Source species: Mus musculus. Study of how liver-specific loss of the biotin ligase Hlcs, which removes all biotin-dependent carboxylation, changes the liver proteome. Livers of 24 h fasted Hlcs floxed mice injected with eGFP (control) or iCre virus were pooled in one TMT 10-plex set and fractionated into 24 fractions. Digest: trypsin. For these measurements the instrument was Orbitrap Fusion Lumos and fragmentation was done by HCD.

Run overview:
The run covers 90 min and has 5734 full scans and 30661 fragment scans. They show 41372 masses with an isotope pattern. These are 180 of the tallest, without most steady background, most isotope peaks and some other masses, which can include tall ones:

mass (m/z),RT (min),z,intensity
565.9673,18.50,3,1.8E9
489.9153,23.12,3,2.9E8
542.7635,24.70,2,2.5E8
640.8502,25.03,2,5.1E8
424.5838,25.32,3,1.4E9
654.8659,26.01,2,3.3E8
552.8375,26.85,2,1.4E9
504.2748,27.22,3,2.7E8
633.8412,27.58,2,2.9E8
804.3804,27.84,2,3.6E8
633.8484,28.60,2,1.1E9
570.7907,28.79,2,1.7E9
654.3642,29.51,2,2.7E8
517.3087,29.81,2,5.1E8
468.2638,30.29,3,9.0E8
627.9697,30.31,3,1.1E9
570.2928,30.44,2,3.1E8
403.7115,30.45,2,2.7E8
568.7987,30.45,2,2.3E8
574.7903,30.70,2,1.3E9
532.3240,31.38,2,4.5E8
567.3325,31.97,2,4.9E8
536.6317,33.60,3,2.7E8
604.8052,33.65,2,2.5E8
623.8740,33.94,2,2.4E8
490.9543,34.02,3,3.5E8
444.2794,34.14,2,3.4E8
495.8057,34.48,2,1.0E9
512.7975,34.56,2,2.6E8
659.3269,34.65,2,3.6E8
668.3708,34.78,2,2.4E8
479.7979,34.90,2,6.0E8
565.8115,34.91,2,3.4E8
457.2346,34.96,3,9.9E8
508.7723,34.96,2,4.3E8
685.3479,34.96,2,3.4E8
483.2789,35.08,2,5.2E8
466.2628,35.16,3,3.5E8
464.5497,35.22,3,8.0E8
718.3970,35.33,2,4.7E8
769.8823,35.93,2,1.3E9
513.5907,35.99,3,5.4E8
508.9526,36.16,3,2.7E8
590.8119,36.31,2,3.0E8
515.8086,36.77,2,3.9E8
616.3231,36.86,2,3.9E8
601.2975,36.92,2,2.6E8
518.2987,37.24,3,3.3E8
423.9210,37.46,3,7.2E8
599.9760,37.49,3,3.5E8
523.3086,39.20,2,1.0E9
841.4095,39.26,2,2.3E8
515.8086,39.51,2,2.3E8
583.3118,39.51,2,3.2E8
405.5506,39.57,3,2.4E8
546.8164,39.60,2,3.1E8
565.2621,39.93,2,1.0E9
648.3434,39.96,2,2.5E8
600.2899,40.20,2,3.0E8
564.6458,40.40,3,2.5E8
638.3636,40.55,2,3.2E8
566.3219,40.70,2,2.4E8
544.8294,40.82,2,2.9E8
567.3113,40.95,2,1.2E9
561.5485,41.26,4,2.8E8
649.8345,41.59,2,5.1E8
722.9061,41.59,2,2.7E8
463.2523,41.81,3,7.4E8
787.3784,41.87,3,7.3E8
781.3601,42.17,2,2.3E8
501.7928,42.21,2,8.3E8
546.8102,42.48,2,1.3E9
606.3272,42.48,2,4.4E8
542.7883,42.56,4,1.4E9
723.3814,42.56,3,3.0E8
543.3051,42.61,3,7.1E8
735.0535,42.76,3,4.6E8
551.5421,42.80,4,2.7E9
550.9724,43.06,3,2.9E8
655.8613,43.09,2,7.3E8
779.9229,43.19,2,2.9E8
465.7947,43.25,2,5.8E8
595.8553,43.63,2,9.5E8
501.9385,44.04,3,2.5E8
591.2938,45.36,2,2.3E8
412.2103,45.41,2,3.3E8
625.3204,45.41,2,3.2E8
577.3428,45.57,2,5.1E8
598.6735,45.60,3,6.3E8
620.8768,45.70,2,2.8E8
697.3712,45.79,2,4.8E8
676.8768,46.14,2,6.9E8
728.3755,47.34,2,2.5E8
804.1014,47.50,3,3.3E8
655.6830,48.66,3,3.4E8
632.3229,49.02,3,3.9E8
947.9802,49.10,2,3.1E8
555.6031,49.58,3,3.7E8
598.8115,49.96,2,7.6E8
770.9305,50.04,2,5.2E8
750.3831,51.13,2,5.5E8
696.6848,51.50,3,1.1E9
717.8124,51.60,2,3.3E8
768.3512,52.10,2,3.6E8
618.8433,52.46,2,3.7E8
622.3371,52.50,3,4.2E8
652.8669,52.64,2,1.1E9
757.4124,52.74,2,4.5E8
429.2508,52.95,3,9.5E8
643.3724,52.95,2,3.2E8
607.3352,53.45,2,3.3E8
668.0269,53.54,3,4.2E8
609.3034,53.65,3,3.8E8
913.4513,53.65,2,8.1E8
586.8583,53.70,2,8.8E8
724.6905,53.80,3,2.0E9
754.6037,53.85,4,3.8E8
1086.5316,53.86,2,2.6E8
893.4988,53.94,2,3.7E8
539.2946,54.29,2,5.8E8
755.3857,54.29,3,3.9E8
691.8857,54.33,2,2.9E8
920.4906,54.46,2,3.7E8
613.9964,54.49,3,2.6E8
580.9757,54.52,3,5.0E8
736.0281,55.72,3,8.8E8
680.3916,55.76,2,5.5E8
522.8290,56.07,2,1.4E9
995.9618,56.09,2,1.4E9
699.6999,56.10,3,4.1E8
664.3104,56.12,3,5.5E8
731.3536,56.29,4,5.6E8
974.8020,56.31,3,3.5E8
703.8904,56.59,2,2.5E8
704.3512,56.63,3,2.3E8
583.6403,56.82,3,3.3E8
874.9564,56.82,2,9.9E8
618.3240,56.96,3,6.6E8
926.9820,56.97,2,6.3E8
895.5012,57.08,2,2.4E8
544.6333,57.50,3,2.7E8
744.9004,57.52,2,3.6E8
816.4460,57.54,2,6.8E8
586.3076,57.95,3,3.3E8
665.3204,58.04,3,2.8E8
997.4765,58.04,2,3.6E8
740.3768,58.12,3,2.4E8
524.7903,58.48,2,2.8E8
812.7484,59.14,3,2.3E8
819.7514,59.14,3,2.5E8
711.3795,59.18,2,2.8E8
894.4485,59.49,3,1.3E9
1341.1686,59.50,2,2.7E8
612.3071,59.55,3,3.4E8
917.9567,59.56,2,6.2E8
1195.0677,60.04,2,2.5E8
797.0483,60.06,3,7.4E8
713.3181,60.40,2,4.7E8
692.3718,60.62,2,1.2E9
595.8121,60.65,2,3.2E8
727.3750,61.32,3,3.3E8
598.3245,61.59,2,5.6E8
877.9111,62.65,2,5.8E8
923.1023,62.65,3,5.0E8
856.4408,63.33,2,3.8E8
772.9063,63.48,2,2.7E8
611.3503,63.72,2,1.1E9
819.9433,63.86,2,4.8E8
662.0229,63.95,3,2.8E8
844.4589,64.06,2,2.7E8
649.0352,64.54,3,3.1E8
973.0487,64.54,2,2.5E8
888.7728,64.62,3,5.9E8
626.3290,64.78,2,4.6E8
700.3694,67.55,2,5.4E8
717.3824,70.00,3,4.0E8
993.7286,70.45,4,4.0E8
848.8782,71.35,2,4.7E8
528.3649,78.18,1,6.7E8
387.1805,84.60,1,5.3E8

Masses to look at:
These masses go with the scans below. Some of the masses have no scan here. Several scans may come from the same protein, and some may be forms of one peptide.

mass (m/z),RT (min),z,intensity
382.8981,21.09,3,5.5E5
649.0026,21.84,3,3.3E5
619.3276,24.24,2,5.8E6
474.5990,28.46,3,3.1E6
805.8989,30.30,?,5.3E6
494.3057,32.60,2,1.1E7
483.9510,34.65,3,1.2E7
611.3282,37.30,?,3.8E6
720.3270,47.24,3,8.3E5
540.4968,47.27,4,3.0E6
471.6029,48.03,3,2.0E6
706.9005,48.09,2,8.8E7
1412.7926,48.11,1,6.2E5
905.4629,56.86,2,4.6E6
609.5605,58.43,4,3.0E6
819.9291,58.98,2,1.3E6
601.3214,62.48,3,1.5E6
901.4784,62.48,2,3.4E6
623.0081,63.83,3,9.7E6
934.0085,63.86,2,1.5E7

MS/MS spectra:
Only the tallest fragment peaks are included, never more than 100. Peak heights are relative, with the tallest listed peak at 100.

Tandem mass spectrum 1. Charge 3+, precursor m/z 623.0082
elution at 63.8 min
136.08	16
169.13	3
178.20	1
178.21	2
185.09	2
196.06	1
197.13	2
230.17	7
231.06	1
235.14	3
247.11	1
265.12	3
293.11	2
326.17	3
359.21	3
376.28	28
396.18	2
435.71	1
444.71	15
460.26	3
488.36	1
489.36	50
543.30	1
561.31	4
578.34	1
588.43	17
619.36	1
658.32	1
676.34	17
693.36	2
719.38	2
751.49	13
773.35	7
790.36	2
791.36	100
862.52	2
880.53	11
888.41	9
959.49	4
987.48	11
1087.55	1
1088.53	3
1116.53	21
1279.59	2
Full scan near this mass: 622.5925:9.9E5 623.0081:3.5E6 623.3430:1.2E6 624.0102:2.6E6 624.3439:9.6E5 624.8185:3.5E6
Fragment annotation: 376.28 (y1 +K[+229.1629]), 489.36 (y2 +L), 588.43 (y3 +V), 751.49 (y4 +Y), 880.53 (y5 +E), 359.21 (b1 +[+229.1629]-E), 460.26 (b2 +T), 561.31 (b3 +T), 676.34 (b4 +D), 791.36 (b5 +D), 888.41 (b6 +P), 987.48 (b7 +V), 1116.53 (b8 +E), 1279.59 (b9 +Y), 862.52 (y5-H2O), 543.30 (b3-H2O), 658.32 (b4-H2O), 773.35 (b5-H2O), 959.49 (a7), 1088.53 (a8), 169.13 (internal-PV-CO), 197.13 (internal-PV), 231.06 (internal-DD), 265.12 (internal-EY-CO), 293.11 (internal-EY), 326.17 (internal-PVE), 136.08 (immonium Y), 230.17 (cleaved tag)
Likeliest peptide: [+229.1629]-ETTDDPVEYVLK[+229.1629] (99%)
Source protein: Hydroxylysine kinase (Hykk, Q5U5V2)

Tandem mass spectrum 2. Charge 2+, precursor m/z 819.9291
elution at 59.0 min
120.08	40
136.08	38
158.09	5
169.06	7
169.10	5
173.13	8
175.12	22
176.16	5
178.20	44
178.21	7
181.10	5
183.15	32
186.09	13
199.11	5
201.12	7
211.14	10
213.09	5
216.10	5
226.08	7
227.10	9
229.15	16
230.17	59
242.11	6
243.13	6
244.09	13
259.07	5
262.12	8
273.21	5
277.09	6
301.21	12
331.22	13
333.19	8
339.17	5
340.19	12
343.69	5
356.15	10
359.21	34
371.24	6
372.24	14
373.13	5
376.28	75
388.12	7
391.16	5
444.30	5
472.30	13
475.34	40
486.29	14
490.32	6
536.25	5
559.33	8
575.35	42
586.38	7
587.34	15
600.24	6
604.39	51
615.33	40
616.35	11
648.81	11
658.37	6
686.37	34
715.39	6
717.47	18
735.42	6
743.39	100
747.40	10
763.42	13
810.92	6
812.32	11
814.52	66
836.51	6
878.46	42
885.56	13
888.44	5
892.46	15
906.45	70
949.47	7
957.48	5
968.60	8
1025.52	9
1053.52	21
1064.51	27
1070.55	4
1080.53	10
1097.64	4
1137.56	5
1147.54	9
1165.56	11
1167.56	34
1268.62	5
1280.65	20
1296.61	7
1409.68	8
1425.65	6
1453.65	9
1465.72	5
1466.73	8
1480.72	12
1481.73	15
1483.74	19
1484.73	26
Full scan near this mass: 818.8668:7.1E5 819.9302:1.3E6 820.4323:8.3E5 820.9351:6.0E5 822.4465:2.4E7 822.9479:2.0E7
Fragment annotation: 175.12 (y1 +R), 575.35 (y5), 747.40 (y7 +GD), 1080.53 (y10 +GFE), 1167.56 (y11 +S), 1280.65 (y12 +I), 359.21 (b1 +[+229.1629]-E), 472.30 (b2 +I), 559.33 (b3 +S), 616.35 (b4 +G), 763.42 (b5 +F), 892.46 (b6 +E), 949.47 (b7 +G), 1064.51 (b8 +D), 1165.56 (b9 +T), 158.09 (y1-NH3), 1147.54 (b9-H2O), 331.22 (a1), 444.30 (a2), 735.42 (a5), 1137.56 (a9), 810.92 (p-H2O^2), 391.16 (internal-GFEG), 120.08 (immonium F), 230.17 (cleaved tag)
Likeliest peptide: [+229.1629]-EISGFEGDTVSLR (99%)
Source protein: CMRF35-like molecule 9 (Cd300lg, Q1ERP8)
Apparently also in the isolation window: [+229.1629]-AANEAGYFNEEM[+15.9949]APIEVK[+229.1629]/3 at m/z 819.75, with 372.24 (b2), 376.28 (y1), 475.34 (y2), 486.29 (b3), 604.39 (y3), 615.33 (b4), 686.37 (b5), 717.47 (y4), 743.39 (b6), 814.52 (y5), 885.56 (y6), 906.45 (b7), 1053.52 (b8), 1296.61 (b10), 1425.65 (b11)

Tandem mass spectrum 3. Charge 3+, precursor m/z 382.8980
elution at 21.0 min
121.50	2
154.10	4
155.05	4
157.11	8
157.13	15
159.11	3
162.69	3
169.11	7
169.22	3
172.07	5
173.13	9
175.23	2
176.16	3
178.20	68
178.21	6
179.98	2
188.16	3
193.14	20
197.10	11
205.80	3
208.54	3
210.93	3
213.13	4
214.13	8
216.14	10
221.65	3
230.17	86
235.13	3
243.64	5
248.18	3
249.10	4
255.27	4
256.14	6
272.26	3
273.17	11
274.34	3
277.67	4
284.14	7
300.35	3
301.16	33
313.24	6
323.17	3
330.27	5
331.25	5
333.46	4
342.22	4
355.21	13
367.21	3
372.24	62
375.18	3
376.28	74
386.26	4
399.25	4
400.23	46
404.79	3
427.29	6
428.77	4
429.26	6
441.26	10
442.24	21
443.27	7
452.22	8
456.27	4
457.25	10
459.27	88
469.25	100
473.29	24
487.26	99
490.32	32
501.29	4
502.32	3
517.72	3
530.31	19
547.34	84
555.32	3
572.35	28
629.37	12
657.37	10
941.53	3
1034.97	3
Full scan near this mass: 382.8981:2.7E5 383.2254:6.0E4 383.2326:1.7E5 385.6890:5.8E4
Fragment annotation: 376.28 (y1 +K[+229.1629]), 490.32 (y2 +N), 547.34 (y3 +G), 214.13 (b2 +RG), 301.16 (b3 +S), 400.23 (b4 +V), 487.26 (b5 +S), 657.37 (b7 +LG), 473.29 (y2-NH3), 530.31 (y3-NH3), 197.10 (b2-NH3), 284.14 (b3-NH3), 469.25 (b5-H2O), 235.13 (b5-H2O^2), 273.17 (a3), 372.24 (a4), 459.27 (a5), 629.37 (a7), 172.07 (internal-GN), 230.17 (cleaved tag)
Likeliest peptide: RGSVSLGNK[+229.1629] (99%)
Source protein: Sorbitol dehydrogenase (Sord, Q64442)

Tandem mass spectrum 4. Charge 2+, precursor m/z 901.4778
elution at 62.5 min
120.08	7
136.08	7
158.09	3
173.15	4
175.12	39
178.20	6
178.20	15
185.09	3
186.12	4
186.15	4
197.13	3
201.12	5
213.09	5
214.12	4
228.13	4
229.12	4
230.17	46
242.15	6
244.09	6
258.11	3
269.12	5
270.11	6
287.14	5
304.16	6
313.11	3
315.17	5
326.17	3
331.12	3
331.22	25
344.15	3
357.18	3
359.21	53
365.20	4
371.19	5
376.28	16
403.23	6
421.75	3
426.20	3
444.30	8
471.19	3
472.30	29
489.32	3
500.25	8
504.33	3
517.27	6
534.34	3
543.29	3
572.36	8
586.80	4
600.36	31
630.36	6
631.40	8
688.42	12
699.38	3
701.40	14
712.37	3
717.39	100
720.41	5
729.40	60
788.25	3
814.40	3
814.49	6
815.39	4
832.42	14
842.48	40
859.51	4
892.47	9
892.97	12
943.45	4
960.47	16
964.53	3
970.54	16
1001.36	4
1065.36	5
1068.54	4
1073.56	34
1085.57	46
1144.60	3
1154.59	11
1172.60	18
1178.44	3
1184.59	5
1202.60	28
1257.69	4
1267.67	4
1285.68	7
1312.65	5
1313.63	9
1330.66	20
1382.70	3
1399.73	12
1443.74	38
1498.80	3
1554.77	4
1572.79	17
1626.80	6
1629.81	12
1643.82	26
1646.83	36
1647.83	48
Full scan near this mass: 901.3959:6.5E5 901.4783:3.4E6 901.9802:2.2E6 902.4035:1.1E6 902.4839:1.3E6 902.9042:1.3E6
Fragment annotation: 175.12 (y1 +R), 304.16 (y2 +E), 403.23 (y3 +V), 517.27 (y4 +N), 630.36 (y5 +L), 717.39 (y6 +S), 832.42 (y7 +D), 960.47 (y8 +Q), 1073.56 (y9 +L), 1202.60 (y10 +E), 1330.66 (y11 +Q), 1443.74 (y12 +L), 359.21 (b1 +[+229.1629]-E), 472.30 (b2 +L), 600.36 (b3 +Q), 729.40 (b4 +E), 842.48 (b5 +L), 970.54 (b6 +Q), 1085.57 (b7 +D), 1172.60 (b8 +S), 1285.68 (b9 +L), 1399.73 (b10 +N), 1498.80 (b11 +V), 158.09 (y1-NH3), 287.14 (y2-NH3), 500.25 (y4-NH3), 699.38 (y6-H2O), 814.40 (y7-H2O), 815.39 (y7-NH3), 943.45 (y8-NH3), 1184.59 (y10-H2O), 1312.65 (y11-H2O), 1313.63 (y11-NH3), 712.37 (b4-NH3), 1068.54 (b7-NH3), 1154.59 (b8-H2O), 1267.67 (b9-H2O), 1382.70 (b10-NH3), 331.22 (a1), 444.30 (a2), 572.36 (a3), 701.40 (a4), 814.49 (a5), 1144.60 (a8), 1257.69 (a9), 892.47 (p-H2O^2), 892.97 (p-NH3^2), 186.12 (internal-NV-CO), 201.12 (internal-SL), 214.12 (internal-NV), 228.13 (internal-LN), 229.12 (internal-VE), 242.15 (internal-LQ), 244.09 (internal-QD), 258.11 (internal-QE), 313.11 (internal-QDS-H2O), 315.17 (internal-SLN), 331.12 (internal-QDS), 357.18 (internal-LQD), 371.19 (internal-LQE), 230.17 (cleaved tag)
Likeliest peptide: [+229.1629]-ELQELQDSLNVER (99%)
Source protein: Nucleoprotein TPR (Tpr, F6ZDS4)

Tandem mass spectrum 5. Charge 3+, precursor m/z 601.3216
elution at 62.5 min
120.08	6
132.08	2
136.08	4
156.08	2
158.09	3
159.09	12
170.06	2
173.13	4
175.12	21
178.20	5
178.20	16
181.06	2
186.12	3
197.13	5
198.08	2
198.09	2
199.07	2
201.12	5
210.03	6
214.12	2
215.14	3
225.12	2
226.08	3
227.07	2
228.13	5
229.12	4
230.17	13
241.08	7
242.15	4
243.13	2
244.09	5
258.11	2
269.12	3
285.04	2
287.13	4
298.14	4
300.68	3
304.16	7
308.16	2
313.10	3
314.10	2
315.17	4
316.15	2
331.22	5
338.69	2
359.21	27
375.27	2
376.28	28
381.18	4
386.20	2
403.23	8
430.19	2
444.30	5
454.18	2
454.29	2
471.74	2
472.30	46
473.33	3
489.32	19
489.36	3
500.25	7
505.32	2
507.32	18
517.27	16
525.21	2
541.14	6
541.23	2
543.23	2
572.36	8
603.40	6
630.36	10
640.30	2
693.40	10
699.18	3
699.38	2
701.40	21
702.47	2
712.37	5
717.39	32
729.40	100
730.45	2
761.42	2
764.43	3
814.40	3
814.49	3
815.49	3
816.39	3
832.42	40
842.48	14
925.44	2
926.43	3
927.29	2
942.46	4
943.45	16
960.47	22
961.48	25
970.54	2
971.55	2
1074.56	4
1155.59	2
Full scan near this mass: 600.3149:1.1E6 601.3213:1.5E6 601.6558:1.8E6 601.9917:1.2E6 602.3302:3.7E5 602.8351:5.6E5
The same neutral mass as scan 4, in a different charge state and at about the same time. Shared peaks include scan 4's y1, y2, y3, y4, y5, y6, y7 and y8.
Fragment annotation: 175.12 (y1 +R), 304.16 (y2 +E), 403.23 (y3 +V), 517.27 (y4 +N), 630.36 (y5 +L), 717.39 (y6 +S), 832.42 (y7 +D), 960.47 (y8 +Q), 359.21 (b1 +[+229.1629]-E), 472.30 (b2 +L), 729.40 (b4 +QE), 842.48 (b5 +L), 970.54 (b6 +Q), 158.09 (y1-NH3), 287.13 (y2-NH3), 386.20 (y3-NH3), 500.25 (y4-NH3), 699.38 (y6-H2O), 814.40 (y7-H2O), 942.46 (y8-H2O), 943.45 (y8-NH3), 471.74 (y8-H2O^2), 454.29 (b2-H2O), 712.37 (b4-NH3), 331.22 (a1), 444.30 (a2), 572.36 (a3), 701.40 (a4), 814.49 (a5), 173.13 (internal-SL-CO), 186.12 (internal-NV-CO), 201.12 (internal-SL), 214.12 (internal-NV), 215.14 (internal-EL-CO), 225.12 (internal-EL-H2O), 228.13 (internal-LN), 229.12 (internal-VE), 242.15 (internal-LQ), 243.13 (internal-EL), 244.09 (internal-QD), 258.11 (internal-QE), 298.14 (internal-DSL-H2O), 315.17 (internal-SLN), 316.15 (internal-DSL), 430.19 (internal-DSLN), 230.17 (cleaved tag), 815.49 (a5 isotope), 961.48 (y8 isotope), 971.55 (b6 isotope)
Likeliest peptide: [+229.1629]-ELQELQDSLNVER (99%)
Source protein: Nucleoprotein TPR (Tpr, F6ZDS4)

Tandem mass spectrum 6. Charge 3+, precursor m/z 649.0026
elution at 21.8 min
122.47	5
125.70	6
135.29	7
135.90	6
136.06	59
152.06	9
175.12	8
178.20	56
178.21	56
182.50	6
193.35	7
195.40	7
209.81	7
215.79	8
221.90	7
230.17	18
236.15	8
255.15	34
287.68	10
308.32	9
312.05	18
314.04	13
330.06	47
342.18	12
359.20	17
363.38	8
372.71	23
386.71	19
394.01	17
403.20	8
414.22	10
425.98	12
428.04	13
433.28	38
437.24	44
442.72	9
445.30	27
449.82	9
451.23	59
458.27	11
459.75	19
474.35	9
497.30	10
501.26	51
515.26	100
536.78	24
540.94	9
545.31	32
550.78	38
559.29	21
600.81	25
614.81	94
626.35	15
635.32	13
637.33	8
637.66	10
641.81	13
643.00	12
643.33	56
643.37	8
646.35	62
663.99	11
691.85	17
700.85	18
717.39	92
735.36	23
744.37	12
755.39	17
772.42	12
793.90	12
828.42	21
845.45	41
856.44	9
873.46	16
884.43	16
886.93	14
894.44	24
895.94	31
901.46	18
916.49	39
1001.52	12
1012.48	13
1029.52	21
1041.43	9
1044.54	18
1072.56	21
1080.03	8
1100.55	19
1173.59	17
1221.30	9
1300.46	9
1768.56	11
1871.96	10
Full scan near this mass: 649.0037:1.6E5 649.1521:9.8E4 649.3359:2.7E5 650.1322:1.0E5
Fragment annotation: 175.12 (y1 +R), 359.20 (y3 +SP), 458.27 (y4 +V), 545.31 (y5 +S), 646.35 (y6 +T), 717.39 (y7 +A), 845.45 (y8 +Q), 916.49 (y9 +A), 1044.54 (y10 +Q), 1173.59 (y11 +E), 772.42 (b4), 386.71 (b4^2), 901.46 (b5 +E), 451.23 (b5^2), 1029.52 (b6 +Q), 515.26 (b6^2), 1100.55 (b7 +A), 550.78 (b7^2), 614.81 (b8^2 +Q), 700.85 (b10^2 +AT), 744.37 (b11^2 +S), 793.90 (b12^2 +V), 255.15 (y2-NH3), 342.18 (y3-NH3), 828.42 (y8-NH3), 414.22 (y8-H2O^2), 497.30 (b2-NH3), 626.35 (b3-NH3), 755.39 (b4-NH3), 884.43 (b5-NH3), 442.72 (b5-NH3^2), 1012.48 (b6-NH3), 641.81 (b9-NH3^2), 691.85 (b10-H2O^2), 735.36 (b11-H2O^2), 873.46 (a5), 1001.52 (a6), 1072.56 (a7), 643.00 (p-H2O^3), 643.33 (p-NH3^3), 230.17 (cleaved tag)
Likeliest peptide: [+229.1629]-RQEEEQAQATSVSPR (99%)
Source protein: Oxysterols receptor LXR-alpha (Nr1h3, Q9Z0Y9)

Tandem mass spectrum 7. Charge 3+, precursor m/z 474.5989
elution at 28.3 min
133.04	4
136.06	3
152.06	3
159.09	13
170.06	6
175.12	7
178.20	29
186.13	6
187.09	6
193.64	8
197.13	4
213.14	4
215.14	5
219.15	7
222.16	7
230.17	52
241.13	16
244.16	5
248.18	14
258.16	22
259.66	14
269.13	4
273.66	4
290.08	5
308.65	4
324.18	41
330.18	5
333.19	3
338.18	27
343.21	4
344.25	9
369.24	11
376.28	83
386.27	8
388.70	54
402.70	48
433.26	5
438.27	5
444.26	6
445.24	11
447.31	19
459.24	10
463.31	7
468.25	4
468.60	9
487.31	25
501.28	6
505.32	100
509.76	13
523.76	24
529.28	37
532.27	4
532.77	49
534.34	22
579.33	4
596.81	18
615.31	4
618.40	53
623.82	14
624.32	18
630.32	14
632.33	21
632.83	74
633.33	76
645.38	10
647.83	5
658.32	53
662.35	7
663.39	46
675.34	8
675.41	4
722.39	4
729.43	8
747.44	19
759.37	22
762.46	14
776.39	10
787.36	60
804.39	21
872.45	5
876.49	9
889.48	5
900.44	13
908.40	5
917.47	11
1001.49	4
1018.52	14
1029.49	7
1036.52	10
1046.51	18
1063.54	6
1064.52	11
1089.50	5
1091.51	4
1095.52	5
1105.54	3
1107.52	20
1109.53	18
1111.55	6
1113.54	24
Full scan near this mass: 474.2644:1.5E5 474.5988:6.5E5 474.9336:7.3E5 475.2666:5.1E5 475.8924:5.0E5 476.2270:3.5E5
Fragment annotation: 376.28 (y1 +K[+229.1629]), 505.32 (y2 +E), 618.40 (y3 +L), 747.44 (y4 +E), 876.49 (y5 +E), 1036.52 (y6 +C[+57.0215]), 386.27 (b1 +[+229.1629]-R), 193.64 (b1^2), 273.66 (b2^2 +C[+57.0215]), 675.34 (b3 +E), 338.18 (b3^2), 804.39 (b4 +E), 402.70 (b4^2), 917.47 (b5 +L), 459.24 (b5^2), 1046.51 (b6 +E), 523.76 (b6^2), 487.31 (y2-H2O), 244.16 (y2-H2O^2), 729.43 (y4-H2O), 529.28 (b2-NH3), 658.32 (b3-NH3), 787.36 (b4-NH3), 900.44 (b5-NH3), 1029.49 (b6-NH3), 776.39 (a4), 889.48 (a5), 1018.52 (a6), 468.60 (p-H2O^3), 290.08 (internal-C[+57.0215]E), 133.04 (immonium C(cam)), 230.17 (cleaved tag)
Likeliest peptide: [+229.1629]-RC[+57.0215]EELEK[+229.1629] (99%)
Source protein: Protein Hook homolog 3 (Hook3, Q8BUK6)

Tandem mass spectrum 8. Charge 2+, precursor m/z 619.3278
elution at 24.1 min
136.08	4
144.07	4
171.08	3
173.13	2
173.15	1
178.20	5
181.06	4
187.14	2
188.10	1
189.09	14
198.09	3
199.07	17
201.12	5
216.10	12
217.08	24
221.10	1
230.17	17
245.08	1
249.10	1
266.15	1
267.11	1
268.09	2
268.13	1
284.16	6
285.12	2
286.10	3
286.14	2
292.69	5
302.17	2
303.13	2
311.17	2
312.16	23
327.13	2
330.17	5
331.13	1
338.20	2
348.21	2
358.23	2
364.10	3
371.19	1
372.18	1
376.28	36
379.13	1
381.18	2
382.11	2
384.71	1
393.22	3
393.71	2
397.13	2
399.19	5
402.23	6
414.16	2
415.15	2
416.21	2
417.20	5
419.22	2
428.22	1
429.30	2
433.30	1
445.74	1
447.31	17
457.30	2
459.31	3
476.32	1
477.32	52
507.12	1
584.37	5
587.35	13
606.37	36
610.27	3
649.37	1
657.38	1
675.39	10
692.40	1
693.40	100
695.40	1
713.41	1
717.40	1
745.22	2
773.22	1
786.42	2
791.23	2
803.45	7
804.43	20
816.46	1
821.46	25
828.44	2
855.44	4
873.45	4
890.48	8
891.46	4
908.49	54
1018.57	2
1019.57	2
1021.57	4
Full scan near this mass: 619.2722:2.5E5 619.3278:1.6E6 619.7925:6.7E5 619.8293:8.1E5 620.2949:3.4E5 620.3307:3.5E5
Fragment annotation: 376.28 (y1 +K[+229.1629]), 477.32 (y2 +T), 606.37 (y3 +E), 693.40 (y4 +S), 821.46 (y5 +Q), 908.49 (y6 +S), 1021.57 (y7 +L), 217.08 (b2 +DT), 330.17 (b3 +L), 417.20 (b4 +S), 459.31 (y2-H2O), 675.39 (y4-H2O), 338.20 (y4-H2O^2), 803.45 (y5-H2O), 804.43 (y5-NH3), 402.23 (y5-H2O^2), 890.48 (y6-H2O), 891.46 (y6-NH3), 445.74 (y6-H2O^2), 199.07 (b2-H2O), 312.16 (b3-H2O), 399.19 (b4-H2O), 189.09 (a2), 302.17 (a3), 173.13 (internal-LS-CO), 188.10 (internal-SQ-CO), 198.09 (internal-SQ-H2O), 201.12 (internal-LS), 216.10 (internal-SQ), 285.12 (internal-SQS-H2O), 303.13 (internal-SQS), 416.21 (internal-LSQS), 230.17 (cleaved tag)
Likeliest peptide: DTLSQSETK[+229.1629] (99%)
Source protein: Nucleoprotein TPR (Tpr, F6ZDS4)

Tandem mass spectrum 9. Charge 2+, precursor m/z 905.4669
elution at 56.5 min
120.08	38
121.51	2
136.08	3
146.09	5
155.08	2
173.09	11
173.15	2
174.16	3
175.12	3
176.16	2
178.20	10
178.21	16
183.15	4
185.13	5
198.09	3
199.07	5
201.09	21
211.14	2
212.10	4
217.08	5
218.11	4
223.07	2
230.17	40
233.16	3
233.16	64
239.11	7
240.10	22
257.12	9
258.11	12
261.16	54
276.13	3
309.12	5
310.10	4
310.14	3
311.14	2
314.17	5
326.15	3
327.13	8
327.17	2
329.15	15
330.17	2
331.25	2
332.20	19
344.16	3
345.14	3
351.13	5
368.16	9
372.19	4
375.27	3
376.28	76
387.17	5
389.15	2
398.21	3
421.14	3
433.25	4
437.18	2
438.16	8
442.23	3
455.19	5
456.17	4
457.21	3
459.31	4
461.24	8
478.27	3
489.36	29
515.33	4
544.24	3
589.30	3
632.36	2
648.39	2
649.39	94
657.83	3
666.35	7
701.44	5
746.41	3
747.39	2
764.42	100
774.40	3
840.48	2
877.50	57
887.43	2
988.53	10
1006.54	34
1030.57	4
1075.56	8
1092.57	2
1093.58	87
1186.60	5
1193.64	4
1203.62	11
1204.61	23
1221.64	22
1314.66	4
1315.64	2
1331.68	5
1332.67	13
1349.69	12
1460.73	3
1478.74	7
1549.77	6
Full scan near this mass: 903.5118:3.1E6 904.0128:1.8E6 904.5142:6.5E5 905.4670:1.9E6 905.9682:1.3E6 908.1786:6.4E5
Fragment annotation: 376.28 (y1 +K[+229.1629]), 489.36 (y2 +L), 649.39 (y3 +C[+57.0215]), 764.42 (y4 +D), 877.50 (y5 +I), 1006.54 (y6 +E), 1093.58 (y7 +S), 1221.64 (y8 +Q), 1349.69 (y9 +Q), 1478.74 (y10 +E), 1549.77 (y11 +A), 261.16 (b2 +FL), 332.20 (b3 +A), 461.24 (b4 +E), 589.30 (b5 +Q), 632.36 (y3-NH3), 746.41 (y4-H2O), 747.39 (y4-NH3), 988.53 (y6-H2O), 1075.56 (y7-H2O), 1203.62 (y8-H2O), 1204.61 (y8-NH3), 1331.68 (y9-H2O), 1332.67 (y9-NH3), 666.35 (y9-H2O^2), 1460.73 (y10-H2O), 233.16 (a2), 433.25 (a4), 173.09 (internal-AE-CO), 185.13 (internal-LA), 199.07 (internal-SE-H2O), 201.09 (internal-AE), 217.08 (internal-SE), 240.10 (internal-EQ-H2O), 257.12 (internal-QQ), 258.11 (internal-EQ), 311.14 (internal-AEQ-H2O), 314.17 (internal-LAE), 326.15 (internal-QQS-H2O), 327.13 (internal-QSE-H2O), 329.15 (internal-AEQ), 330.17 (internal-SEI), 344.16 (internal-QQS), 345.14 (internal-QSE), 389.15 (internal-IDC[+57.0215]), 442.23 (internal-LAEQ), 457.21 (internal-AEQQ), 120.08 (immonium F), 230.17 (cleaved tag)
Likeliest peptide: FLAEQQSEIDC[+57.0215]LK[+229.1629] (99%)
Source protein: Nucleoprotein TPR (Tpr, F6ZDS4)

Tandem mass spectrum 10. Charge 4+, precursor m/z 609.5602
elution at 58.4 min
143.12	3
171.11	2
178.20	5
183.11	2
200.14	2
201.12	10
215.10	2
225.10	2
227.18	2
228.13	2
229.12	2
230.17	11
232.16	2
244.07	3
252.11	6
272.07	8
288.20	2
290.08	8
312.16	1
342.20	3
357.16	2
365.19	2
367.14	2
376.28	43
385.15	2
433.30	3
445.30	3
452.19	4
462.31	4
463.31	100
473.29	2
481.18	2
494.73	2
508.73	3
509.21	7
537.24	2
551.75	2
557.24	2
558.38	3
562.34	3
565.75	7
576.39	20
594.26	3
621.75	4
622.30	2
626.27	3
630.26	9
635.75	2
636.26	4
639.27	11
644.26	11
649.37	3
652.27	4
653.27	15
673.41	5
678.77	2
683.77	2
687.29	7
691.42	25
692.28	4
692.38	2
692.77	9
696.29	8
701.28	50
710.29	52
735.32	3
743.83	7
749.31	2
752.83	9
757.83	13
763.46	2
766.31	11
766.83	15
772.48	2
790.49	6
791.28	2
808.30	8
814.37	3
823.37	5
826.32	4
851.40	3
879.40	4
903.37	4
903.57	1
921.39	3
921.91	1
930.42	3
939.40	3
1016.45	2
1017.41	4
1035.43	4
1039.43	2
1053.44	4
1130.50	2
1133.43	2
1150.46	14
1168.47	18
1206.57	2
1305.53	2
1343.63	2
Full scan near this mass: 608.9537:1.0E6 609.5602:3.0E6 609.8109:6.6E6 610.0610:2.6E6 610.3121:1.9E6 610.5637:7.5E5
Fragment annotation: 376.28 (y1 +K[+229.1629]), 463.31 (y2 +S), 232.16 (y2^2), 576.39 (y3 +L), 691.42 (y4 +D), 790.49 (y5 +V), 903.57 (y6 +L), 290.08 (b2 +EC[+57.0215]), 826.32 (b7), 939.40 (b8 +L), 1053.44 (b9 +N), 1168.47 (b10 +D), 1305.53 (b11 +H), 653.27 (b11^2), 710.29 (b12^2 +N), 766.83 (b13^2 +I), 823.37 (b14^2 +L), 930.42 (b16^2 +VD), 445.30 (y2-H2O), 558.38 (y3-H2O), 673.41 (y4-H2O), 772.48 (y5-H2O), 272.07 (b2-H2O), 385.15 (b3-H2O), 636.26 (b5-H2O), 808.30 (b7-H2O), 921.39 (b8-H2O), 1035.43 (b9-H2O), 1150.46 (b10-H2O), 644.26 (b11-H2O^2), 701.28 (b12-H2O^2), 757.83 (b13-H2O^2), 814.37 (b14-H2O^2), 921.91 (b16-NH3^2), 183.11 (internal-LS-H2O), 200.14 (internal-IN-CO), 201.12 (internal-LS), 215.10 (internal-VD), 227.18 (internal-IL), 228.13 (internal-IN), 229.12 (internal-DL), 252.11 (internal-NH), 365.19 (internal-INH), 367.14 (internal-NDH), 481.18 (internal-NDHN), 230.17 (cleaved tag)
Likeliest peptide: EC[+57.0215]INHGDLNDHNILVDLSK[+229.1629] (99%)
Source protein: Hydroxylysine kinase (Hykk, Q5U5V2)

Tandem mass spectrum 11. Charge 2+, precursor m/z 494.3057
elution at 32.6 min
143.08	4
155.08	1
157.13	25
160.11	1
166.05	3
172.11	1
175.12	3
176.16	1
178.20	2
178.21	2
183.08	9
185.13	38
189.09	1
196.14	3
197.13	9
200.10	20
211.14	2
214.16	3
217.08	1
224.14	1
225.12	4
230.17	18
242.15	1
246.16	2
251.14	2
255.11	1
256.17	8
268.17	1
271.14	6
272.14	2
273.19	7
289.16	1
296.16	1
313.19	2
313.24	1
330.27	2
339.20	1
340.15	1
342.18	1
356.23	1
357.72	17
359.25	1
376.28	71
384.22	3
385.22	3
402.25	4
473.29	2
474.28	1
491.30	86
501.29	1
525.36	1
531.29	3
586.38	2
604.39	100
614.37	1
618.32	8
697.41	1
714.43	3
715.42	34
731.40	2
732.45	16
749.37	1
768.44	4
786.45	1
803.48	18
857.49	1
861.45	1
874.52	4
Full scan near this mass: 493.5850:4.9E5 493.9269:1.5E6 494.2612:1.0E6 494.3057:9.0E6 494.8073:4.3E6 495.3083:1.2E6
Fragment annotation: 376.28 (y1 +K[+229.1629]), 491.30 (y2 +D), 604.39 (y3 +L), 732.45 (y4 +Q), 803.48 (y5 +A), 402.25 (y5^2), 874.52 (y6 +A), 185.13 (b2 +LA), 256.17 (b3 +A), 384.22 (b4 +Q), 359.25 (y1-NH3), 473.29 (y2-H2O), 474.28 (y2-NH3), 586.38 (y3-H2O), 714.43 (y4-H2O), 715.42 (y4-NH3), 357.72 (y4-H2O^2), 786.45 (y5-NH3), 857.49 (y6-NH3), 157.13 (a2), 356.23 (a4), 143.08 (internal-AA), 172.11 (internal-AQ-CO), 200.10 (internal-AQ), 214.16 (internal-QL-CO), 242.15 (internal-QL), 271.14 (internal-AAQ), 313.19 (internal-AQL), 230.17 (cleaved tag)
Likeliest peptide: LAAQLDK[+229.1629] (99%)
Source protein: Hydroxylysine kinase (Hykk, Q5U5V2)

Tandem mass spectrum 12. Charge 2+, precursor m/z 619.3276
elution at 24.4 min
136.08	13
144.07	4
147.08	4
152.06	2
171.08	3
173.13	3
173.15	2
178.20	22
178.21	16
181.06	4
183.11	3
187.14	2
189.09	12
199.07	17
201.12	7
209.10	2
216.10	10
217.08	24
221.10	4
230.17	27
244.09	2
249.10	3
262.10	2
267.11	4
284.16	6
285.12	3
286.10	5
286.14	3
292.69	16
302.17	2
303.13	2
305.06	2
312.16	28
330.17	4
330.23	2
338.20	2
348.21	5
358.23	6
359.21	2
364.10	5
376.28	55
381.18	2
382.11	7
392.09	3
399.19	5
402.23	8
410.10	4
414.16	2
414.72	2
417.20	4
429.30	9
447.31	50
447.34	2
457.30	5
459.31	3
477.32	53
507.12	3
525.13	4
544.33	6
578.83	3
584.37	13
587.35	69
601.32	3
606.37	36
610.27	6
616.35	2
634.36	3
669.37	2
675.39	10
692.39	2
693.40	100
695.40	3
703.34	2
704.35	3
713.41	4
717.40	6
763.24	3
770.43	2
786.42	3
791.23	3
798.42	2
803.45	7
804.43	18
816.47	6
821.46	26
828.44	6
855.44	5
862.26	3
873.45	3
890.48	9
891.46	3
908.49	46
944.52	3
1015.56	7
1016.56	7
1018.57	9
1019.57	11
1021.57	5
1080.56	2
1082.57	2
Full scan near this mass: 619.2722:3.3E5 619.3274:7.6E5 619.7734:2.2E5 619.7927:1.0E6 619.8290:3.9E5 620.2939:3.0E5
The same precursor as scan 8 and at about the same time. Shared peaks include that scan's b4, y1, y2, y3, y4, y5, y6 and y7.
Fragment annotation: 376.28 (y1 +K[+229.1629]), 477.32 (y2 +T), 606.37 (y3 +E), 693.40 (y4 +S), 821.46 (y5 +Q), 908.49 (y6 +S), 1021.57 (y7 +L), 217.08 (b2 +DT), 330.17 (b3 +L), 417.20 (b4 +S), 459.31 (y2-H2O), 675.39 (y4-H2O), 338.20 (y4-H2O^2), 803.45 (y5-H2O), 804.43 (y5-NH3), 402.23 (y5-H2O^2), 890.48 (y6-H2O), 891.46 (y6-NH3), 199.07 (b2-H2O), 312.16 (b3-H2O), 399.19 (b4-H2O), 189.09 (a2), 302.17 (a3), 173.13 (internal-LS-CO), 183.11 (internal-LS-H2O), 201.12 (internal-LS), 216.10 (internal-SQ), 285.12 (internal-SQS-H2O), 303.13 (internal-SQS), 230.17 (cleaved tag)
Likeliest peptide: DTLSQSETK[+229.1629] (99%)
Source protein: Nucleoprotein TPR (Tpr, F6ZDS4)

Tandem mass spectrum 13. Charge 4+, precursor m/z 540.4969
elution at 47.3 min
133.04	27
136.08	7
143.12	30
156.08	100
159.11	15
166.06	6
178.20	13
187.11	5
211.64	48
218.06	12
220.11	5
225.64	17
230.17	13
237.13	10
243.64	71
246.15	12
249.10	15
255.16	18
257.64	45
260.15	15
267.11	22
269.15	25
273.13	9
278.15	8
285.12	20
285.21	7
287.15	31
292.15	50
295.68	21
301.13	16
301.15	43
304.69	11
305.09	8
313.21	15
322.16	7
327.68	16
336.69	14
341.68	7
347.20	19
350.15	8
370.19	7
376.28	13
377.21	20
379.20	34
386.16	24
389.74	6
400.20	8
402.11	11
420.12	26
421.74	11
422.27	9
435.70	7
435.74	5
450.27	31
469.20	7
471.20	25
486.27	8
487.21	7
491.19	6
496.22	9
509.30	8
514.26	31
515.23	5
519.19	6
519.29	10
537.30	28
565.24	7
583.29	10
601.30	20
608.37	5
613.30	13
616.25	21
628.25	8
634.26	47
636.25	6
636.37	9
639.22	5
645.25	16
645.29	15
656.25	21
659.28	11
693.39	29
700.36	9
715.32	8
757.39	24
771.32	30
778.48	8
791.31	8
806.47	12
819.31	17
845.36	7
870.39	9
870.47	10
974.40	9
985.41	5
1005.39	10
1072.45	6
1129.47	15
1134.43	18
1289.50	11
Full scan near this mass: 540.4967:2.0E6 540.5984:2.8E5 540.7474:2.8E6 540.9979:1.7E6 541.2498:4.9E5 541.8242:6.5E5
Fragment annotation: 156.08 (y1 +H), 285.12 (y2 +E), 471.20 (y3 +W), 634.26 (y4 +Y), 771.32 (y5 +H), 386.16 (y5^2), 870.39 (y6 +V), 435.70 (y6^2), 985.41 (y7 +D), 1072.45 (y8 +S), 1129.47 (y9 +G), 565.24 (y9^2), 1289.50 (y10 +C[+57.0215]), 645.25 (y10^2), 487.21 (y12^3 +GI), 377.21 (b1 +[+229.1629]-M[+15.9949]), 514.26 (b2 +H), 257.64 (b2^2), 601.30 (b3 +S), 301.15 (b3^2), 700.36 (b4 +V), 757.39 (b5 +G), 379.20 (b5^2), 870.47 (b6 +I), 435.74 (b6^2), 645.29 (b10^2), 267.11 (y2-H2O), 616.25 (y4-H2O), 636.25 (y10-H2O^2), 450.27 (b2-CH4SO), 537.30 (b3-CH4SO), 583.29 (b3-H2O), 292.15 (b3-H2O^2), 636.37 (b4-CH4SO), 341.68 (b4-H2O^2), 693.39 (b5-CH4SO), 370.19 (b5-H2O^2), 806.47 (b6-CH4SO), 486.27 (a2), 159.11 (internal-SV-CO), 187.11 (internal-SV), 218.06 (internal-C[+57.0215]G), 237.13 (internal-VH), 273.13 (internal-HY-CO), 301.13 (internal-HY), 305.09 (internal-C[+57.0215]GS), 322.16 (internal-YW-CO), 350.15 (internal-YW), 400.20 (internal-VHY), 420.12 (internal-C[+57.0215]GSD), 515.23 (internal-DVHY), 133.04 (immonium C(cam)), 136.08 (immonium Y), 230.17 (cleaved tag)
Likeliest peptide: [+229.1629]-M[+15.9949]HSVGIC[+57.0215]GSDVHYWEH (99%)
Source protein: Sorbitol dehydrogenase (Sord, Q64442)

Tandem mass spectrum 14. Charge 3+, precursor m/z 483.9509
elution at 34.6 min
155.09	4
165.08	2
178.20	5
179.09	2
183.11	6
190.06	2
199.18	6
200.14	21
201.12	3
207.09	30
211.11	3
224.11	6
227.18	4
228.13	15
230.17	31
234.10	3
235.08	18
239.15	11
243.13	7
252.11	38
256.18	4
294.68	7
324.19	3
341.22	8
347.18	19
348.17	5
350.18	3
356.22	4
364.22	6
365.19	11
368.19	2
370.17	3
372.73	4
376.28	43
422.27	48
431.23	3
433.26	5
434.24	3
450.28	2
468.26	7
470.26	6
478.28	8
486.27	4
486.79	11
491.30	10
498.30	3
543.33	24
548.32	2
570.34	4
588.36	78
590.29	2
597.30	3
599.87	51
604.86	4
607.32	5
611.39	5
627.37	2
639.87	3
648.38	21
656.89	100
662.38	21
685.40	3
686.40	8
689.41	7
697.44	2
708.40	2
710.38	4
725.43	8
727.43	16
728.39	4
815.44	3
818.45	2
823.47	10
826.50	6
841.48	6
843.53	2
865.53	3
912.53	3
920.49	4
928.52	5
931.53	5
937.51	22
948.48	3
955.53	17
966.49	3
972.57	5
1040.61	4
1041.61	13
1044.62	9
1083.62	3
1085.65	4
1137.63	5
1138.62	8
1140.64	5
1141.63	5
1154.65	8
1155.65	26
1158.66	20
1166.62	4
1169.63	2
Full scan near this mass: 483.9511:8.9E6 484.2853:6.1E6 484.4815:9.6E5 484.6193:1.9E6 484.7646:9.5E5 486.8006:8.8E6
Fragment annotation: 376.28 (y1 +K[+229.1629]), 491.30 (y2 +D), 588.36 (y3 +P), 294.68 (y3^2), 372.73 (y4^2 +R), 843.53 (y5 +V), 422.27 (y5^2), 972.57 (y6 +E), 486.79 (y6^2), 1085.65 (y7 +I), 543.33 (y7^2), 599.87 (y8^2 +L), 656.89 (y9^2 +N), 252.11 (b2 +HN), 365.19 (b3 +L), 478.28 (b4 +I), 607.32 (b5 +E), 570.34 (y3-H2O), 727.43 (y4-NH3), 364.22 (y4-NH3^2), 826.50 (y5-NH3), 648.38 (y9-NH3^2), 234.10 (b2-H2O), 235.08 (b2-NH3), 347.18 (b3-H2O), 348.17 (b3-NH3), 590.29 (b5-NH3), 224.11 (a2), 450.28 (a4), 199.18 (internal-LI-CO), 200.14 (internal-NL-CO), 227.18 (internal-LI), 228.13 (internal-NL), 243.13 (internal-IE), 256.18 (internal-VR), 341.22 (internal-NLI), 356.22 (internal-LIE), 468.26 (internal-VRPD), 470.26 (internal-NLIE), 498.30 (internal-IEVR), 230.17 (cleaved tag)
Likeliest peptide: HNLIEVRPDK[+229.1629] (99%)
Source protein: Sulfide:quinone oxidoreductase, mitochondrial (Sqor, Q9R112)

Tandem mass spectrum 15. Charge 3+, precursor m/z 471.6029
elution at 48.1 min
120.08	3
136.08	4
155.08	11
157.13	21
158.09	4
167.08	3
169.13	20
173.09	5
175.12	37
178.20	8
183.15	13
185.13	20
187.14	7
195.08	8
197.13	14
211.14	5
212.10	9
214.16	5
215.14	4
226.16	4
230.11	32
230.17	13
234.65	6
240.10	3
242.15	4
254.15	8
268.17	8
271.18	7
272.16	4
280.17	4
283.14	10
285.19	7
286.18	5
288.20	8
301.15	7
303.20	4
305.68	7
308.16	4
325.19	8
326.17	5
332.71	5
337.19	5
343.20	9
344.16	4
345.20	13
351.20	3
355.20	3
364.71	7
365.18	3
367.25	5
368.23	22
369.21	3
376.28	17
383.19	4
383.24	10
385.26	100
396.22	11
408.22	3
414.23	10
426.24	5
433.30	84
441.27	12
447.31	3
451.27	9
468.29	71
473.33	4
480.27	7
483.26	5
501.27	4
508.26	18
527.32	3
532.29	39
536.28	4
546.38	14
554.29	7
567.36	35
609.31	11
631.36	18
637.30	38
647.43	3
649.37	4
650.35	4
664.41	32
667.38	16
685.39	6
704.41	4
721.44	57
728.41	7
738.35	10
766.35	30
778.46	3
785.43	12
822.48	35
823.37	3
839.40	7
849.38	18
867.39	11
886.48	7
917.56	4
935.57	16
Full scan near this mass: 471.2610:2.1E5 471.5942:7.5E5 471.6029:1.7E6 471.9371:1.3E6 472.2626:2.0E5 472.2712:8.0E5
Fragment annotation: 175.12 (y1 +R), 288.20 (y2 +I), 385.26 (y3 +P), 532.29 (y4 +M[+15.9949]), 631.36 (y5 +V), 728.41 (y6 +P), 364.71 (y6^2), 785.43 (y7 +G), 886.48 (y8 +T), 650.35 (y12^2), 185.13 (b2 +LA), 286.18 (b3 +T), 414.23 (b4 +Q), 527.32 (b5 +L), 685.39 (b7 +TG), 158.09 (y1-NH3), 271.18 (y2-NH3), 367.25 (y3-H2O), 368.23 (y3-NH3), 468.29 (y4-CH4SO), 567.36 (y5-CH4SO), 664.41 (y6-CH4SO), 332.71 (y6-CH4SO^2), 721.44 (y7-CH4SO), 822.48 (y8-CH4SO), 935.57 (y9-CH4SO), 268.17 (b3-H2O), 396.22 (b4-H2O), 667.38 (b7-H2O), 157.13 (a2), 254.15 (internal-GPV), 272.16 (internal-LTG), 283.14 (internal-ATQ-H2O), 301.15 (internal-ATQ), 325.19 (internal-TQL-H2O), 343.20 (internal-TQL), 344.16 (internal-PVM[+15.9949]), 355.20 (internal-TGPV), 369.21 (internal-LTGP)
Likeliest peptide: LATQLTGPVM[+15.9949]PIR (99%)
Source protein: Large ribosomal subunit protein eL13 (Rpl13, P47963)

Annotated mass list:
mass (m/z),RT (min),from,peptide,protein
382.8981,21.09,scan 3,RGSVSLGNK[+229.1629],Sord
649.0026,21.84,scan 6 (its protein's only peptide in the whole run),[+229.1629]-RQEEEQAQATSVSPR,Nr1h3 (rests on one peptide)
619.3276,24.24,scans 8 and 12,DTLSQSETK[+229.1629],Tpr
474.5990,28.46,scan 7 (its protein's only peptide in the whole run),[+229.1629]-RC[+57.0215]EELEK[+229.1629],Hook3 (rests on one peptide)
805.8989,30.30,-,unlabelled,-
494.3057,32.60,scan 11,LAAQLDK[+229.1629],Hykk
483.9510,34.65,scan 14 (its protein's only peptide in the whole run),HNLIEVRPDK[+229.1629],Sqor (rests on one peptide)
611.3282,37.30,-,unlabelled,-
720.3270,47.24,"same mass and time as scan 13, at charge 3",[+229.1629]-M[+15.9949]HSVGIC[+57.0215]GSDVHYWEH,Sord
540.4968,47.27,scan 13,[+229.1629]-M[+15.9949]HSVGIC[+57.0215]GSDVHYWEH,Sord
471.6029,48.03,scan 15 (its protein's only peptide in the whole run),LATQLTGPVM[+15.9949]PIR,Rpl13 (rests on one peptide)
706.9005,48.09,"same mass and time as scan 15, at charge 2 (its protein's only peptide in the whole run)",LATQLTGPVM[+15.9949]PIR,Rpl13 (rests on one peptide)
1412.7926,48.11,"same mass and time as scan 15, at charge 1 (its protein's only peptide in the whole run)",LATQLTGPVM[+15.9949]PIR,Rpl13 (rests on one peptide)
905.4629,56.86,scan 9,FLAEQQSEIDC[+57.0215]LK[+229.1629],Tpr
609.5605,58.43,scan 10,EC[+57.0215]INHGDLNDHNILVDLSK[+229.1629],Hykk
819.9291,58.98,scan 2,[+229.1629]-EISGFEGDTVSLR,Cd300lg
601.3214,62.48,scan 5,[+229.1629]-ELQELQDSLNVER,Tpr
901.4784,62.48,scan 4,[+229.1629]-ELQELQDSLNVER,Tpr
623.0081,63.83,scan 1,[+229.1629]-ETTDDPVEYVLK[+229.1629],Hykk
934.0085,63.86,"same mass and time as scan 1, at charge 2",[+229.1629]-ETTDDPVEYVLK[+229.1629],Hykk

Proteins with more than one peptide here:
- Scans 1, 10 and 11: 3 peptides of Hydroxylysine kinase (Hykk, Q5U5V2). These scans cover residues 57-68, 153-159 and 223-241 of its 376 residues.
- Scans 3 and 13: 2 peptides of Sorbitol dehydrogenase (Sord, Q64442). These scans cover residues 39-54 and 167-175 of its 357 residues.
- Scans 4, 5, 8, 9 and 12: 3 peptides of Nucleoprotein TPR (Tpr, F6ZDS4). These scans cover residues 102-114, 1308-1320 and 1555-1563 of its 2431 residues.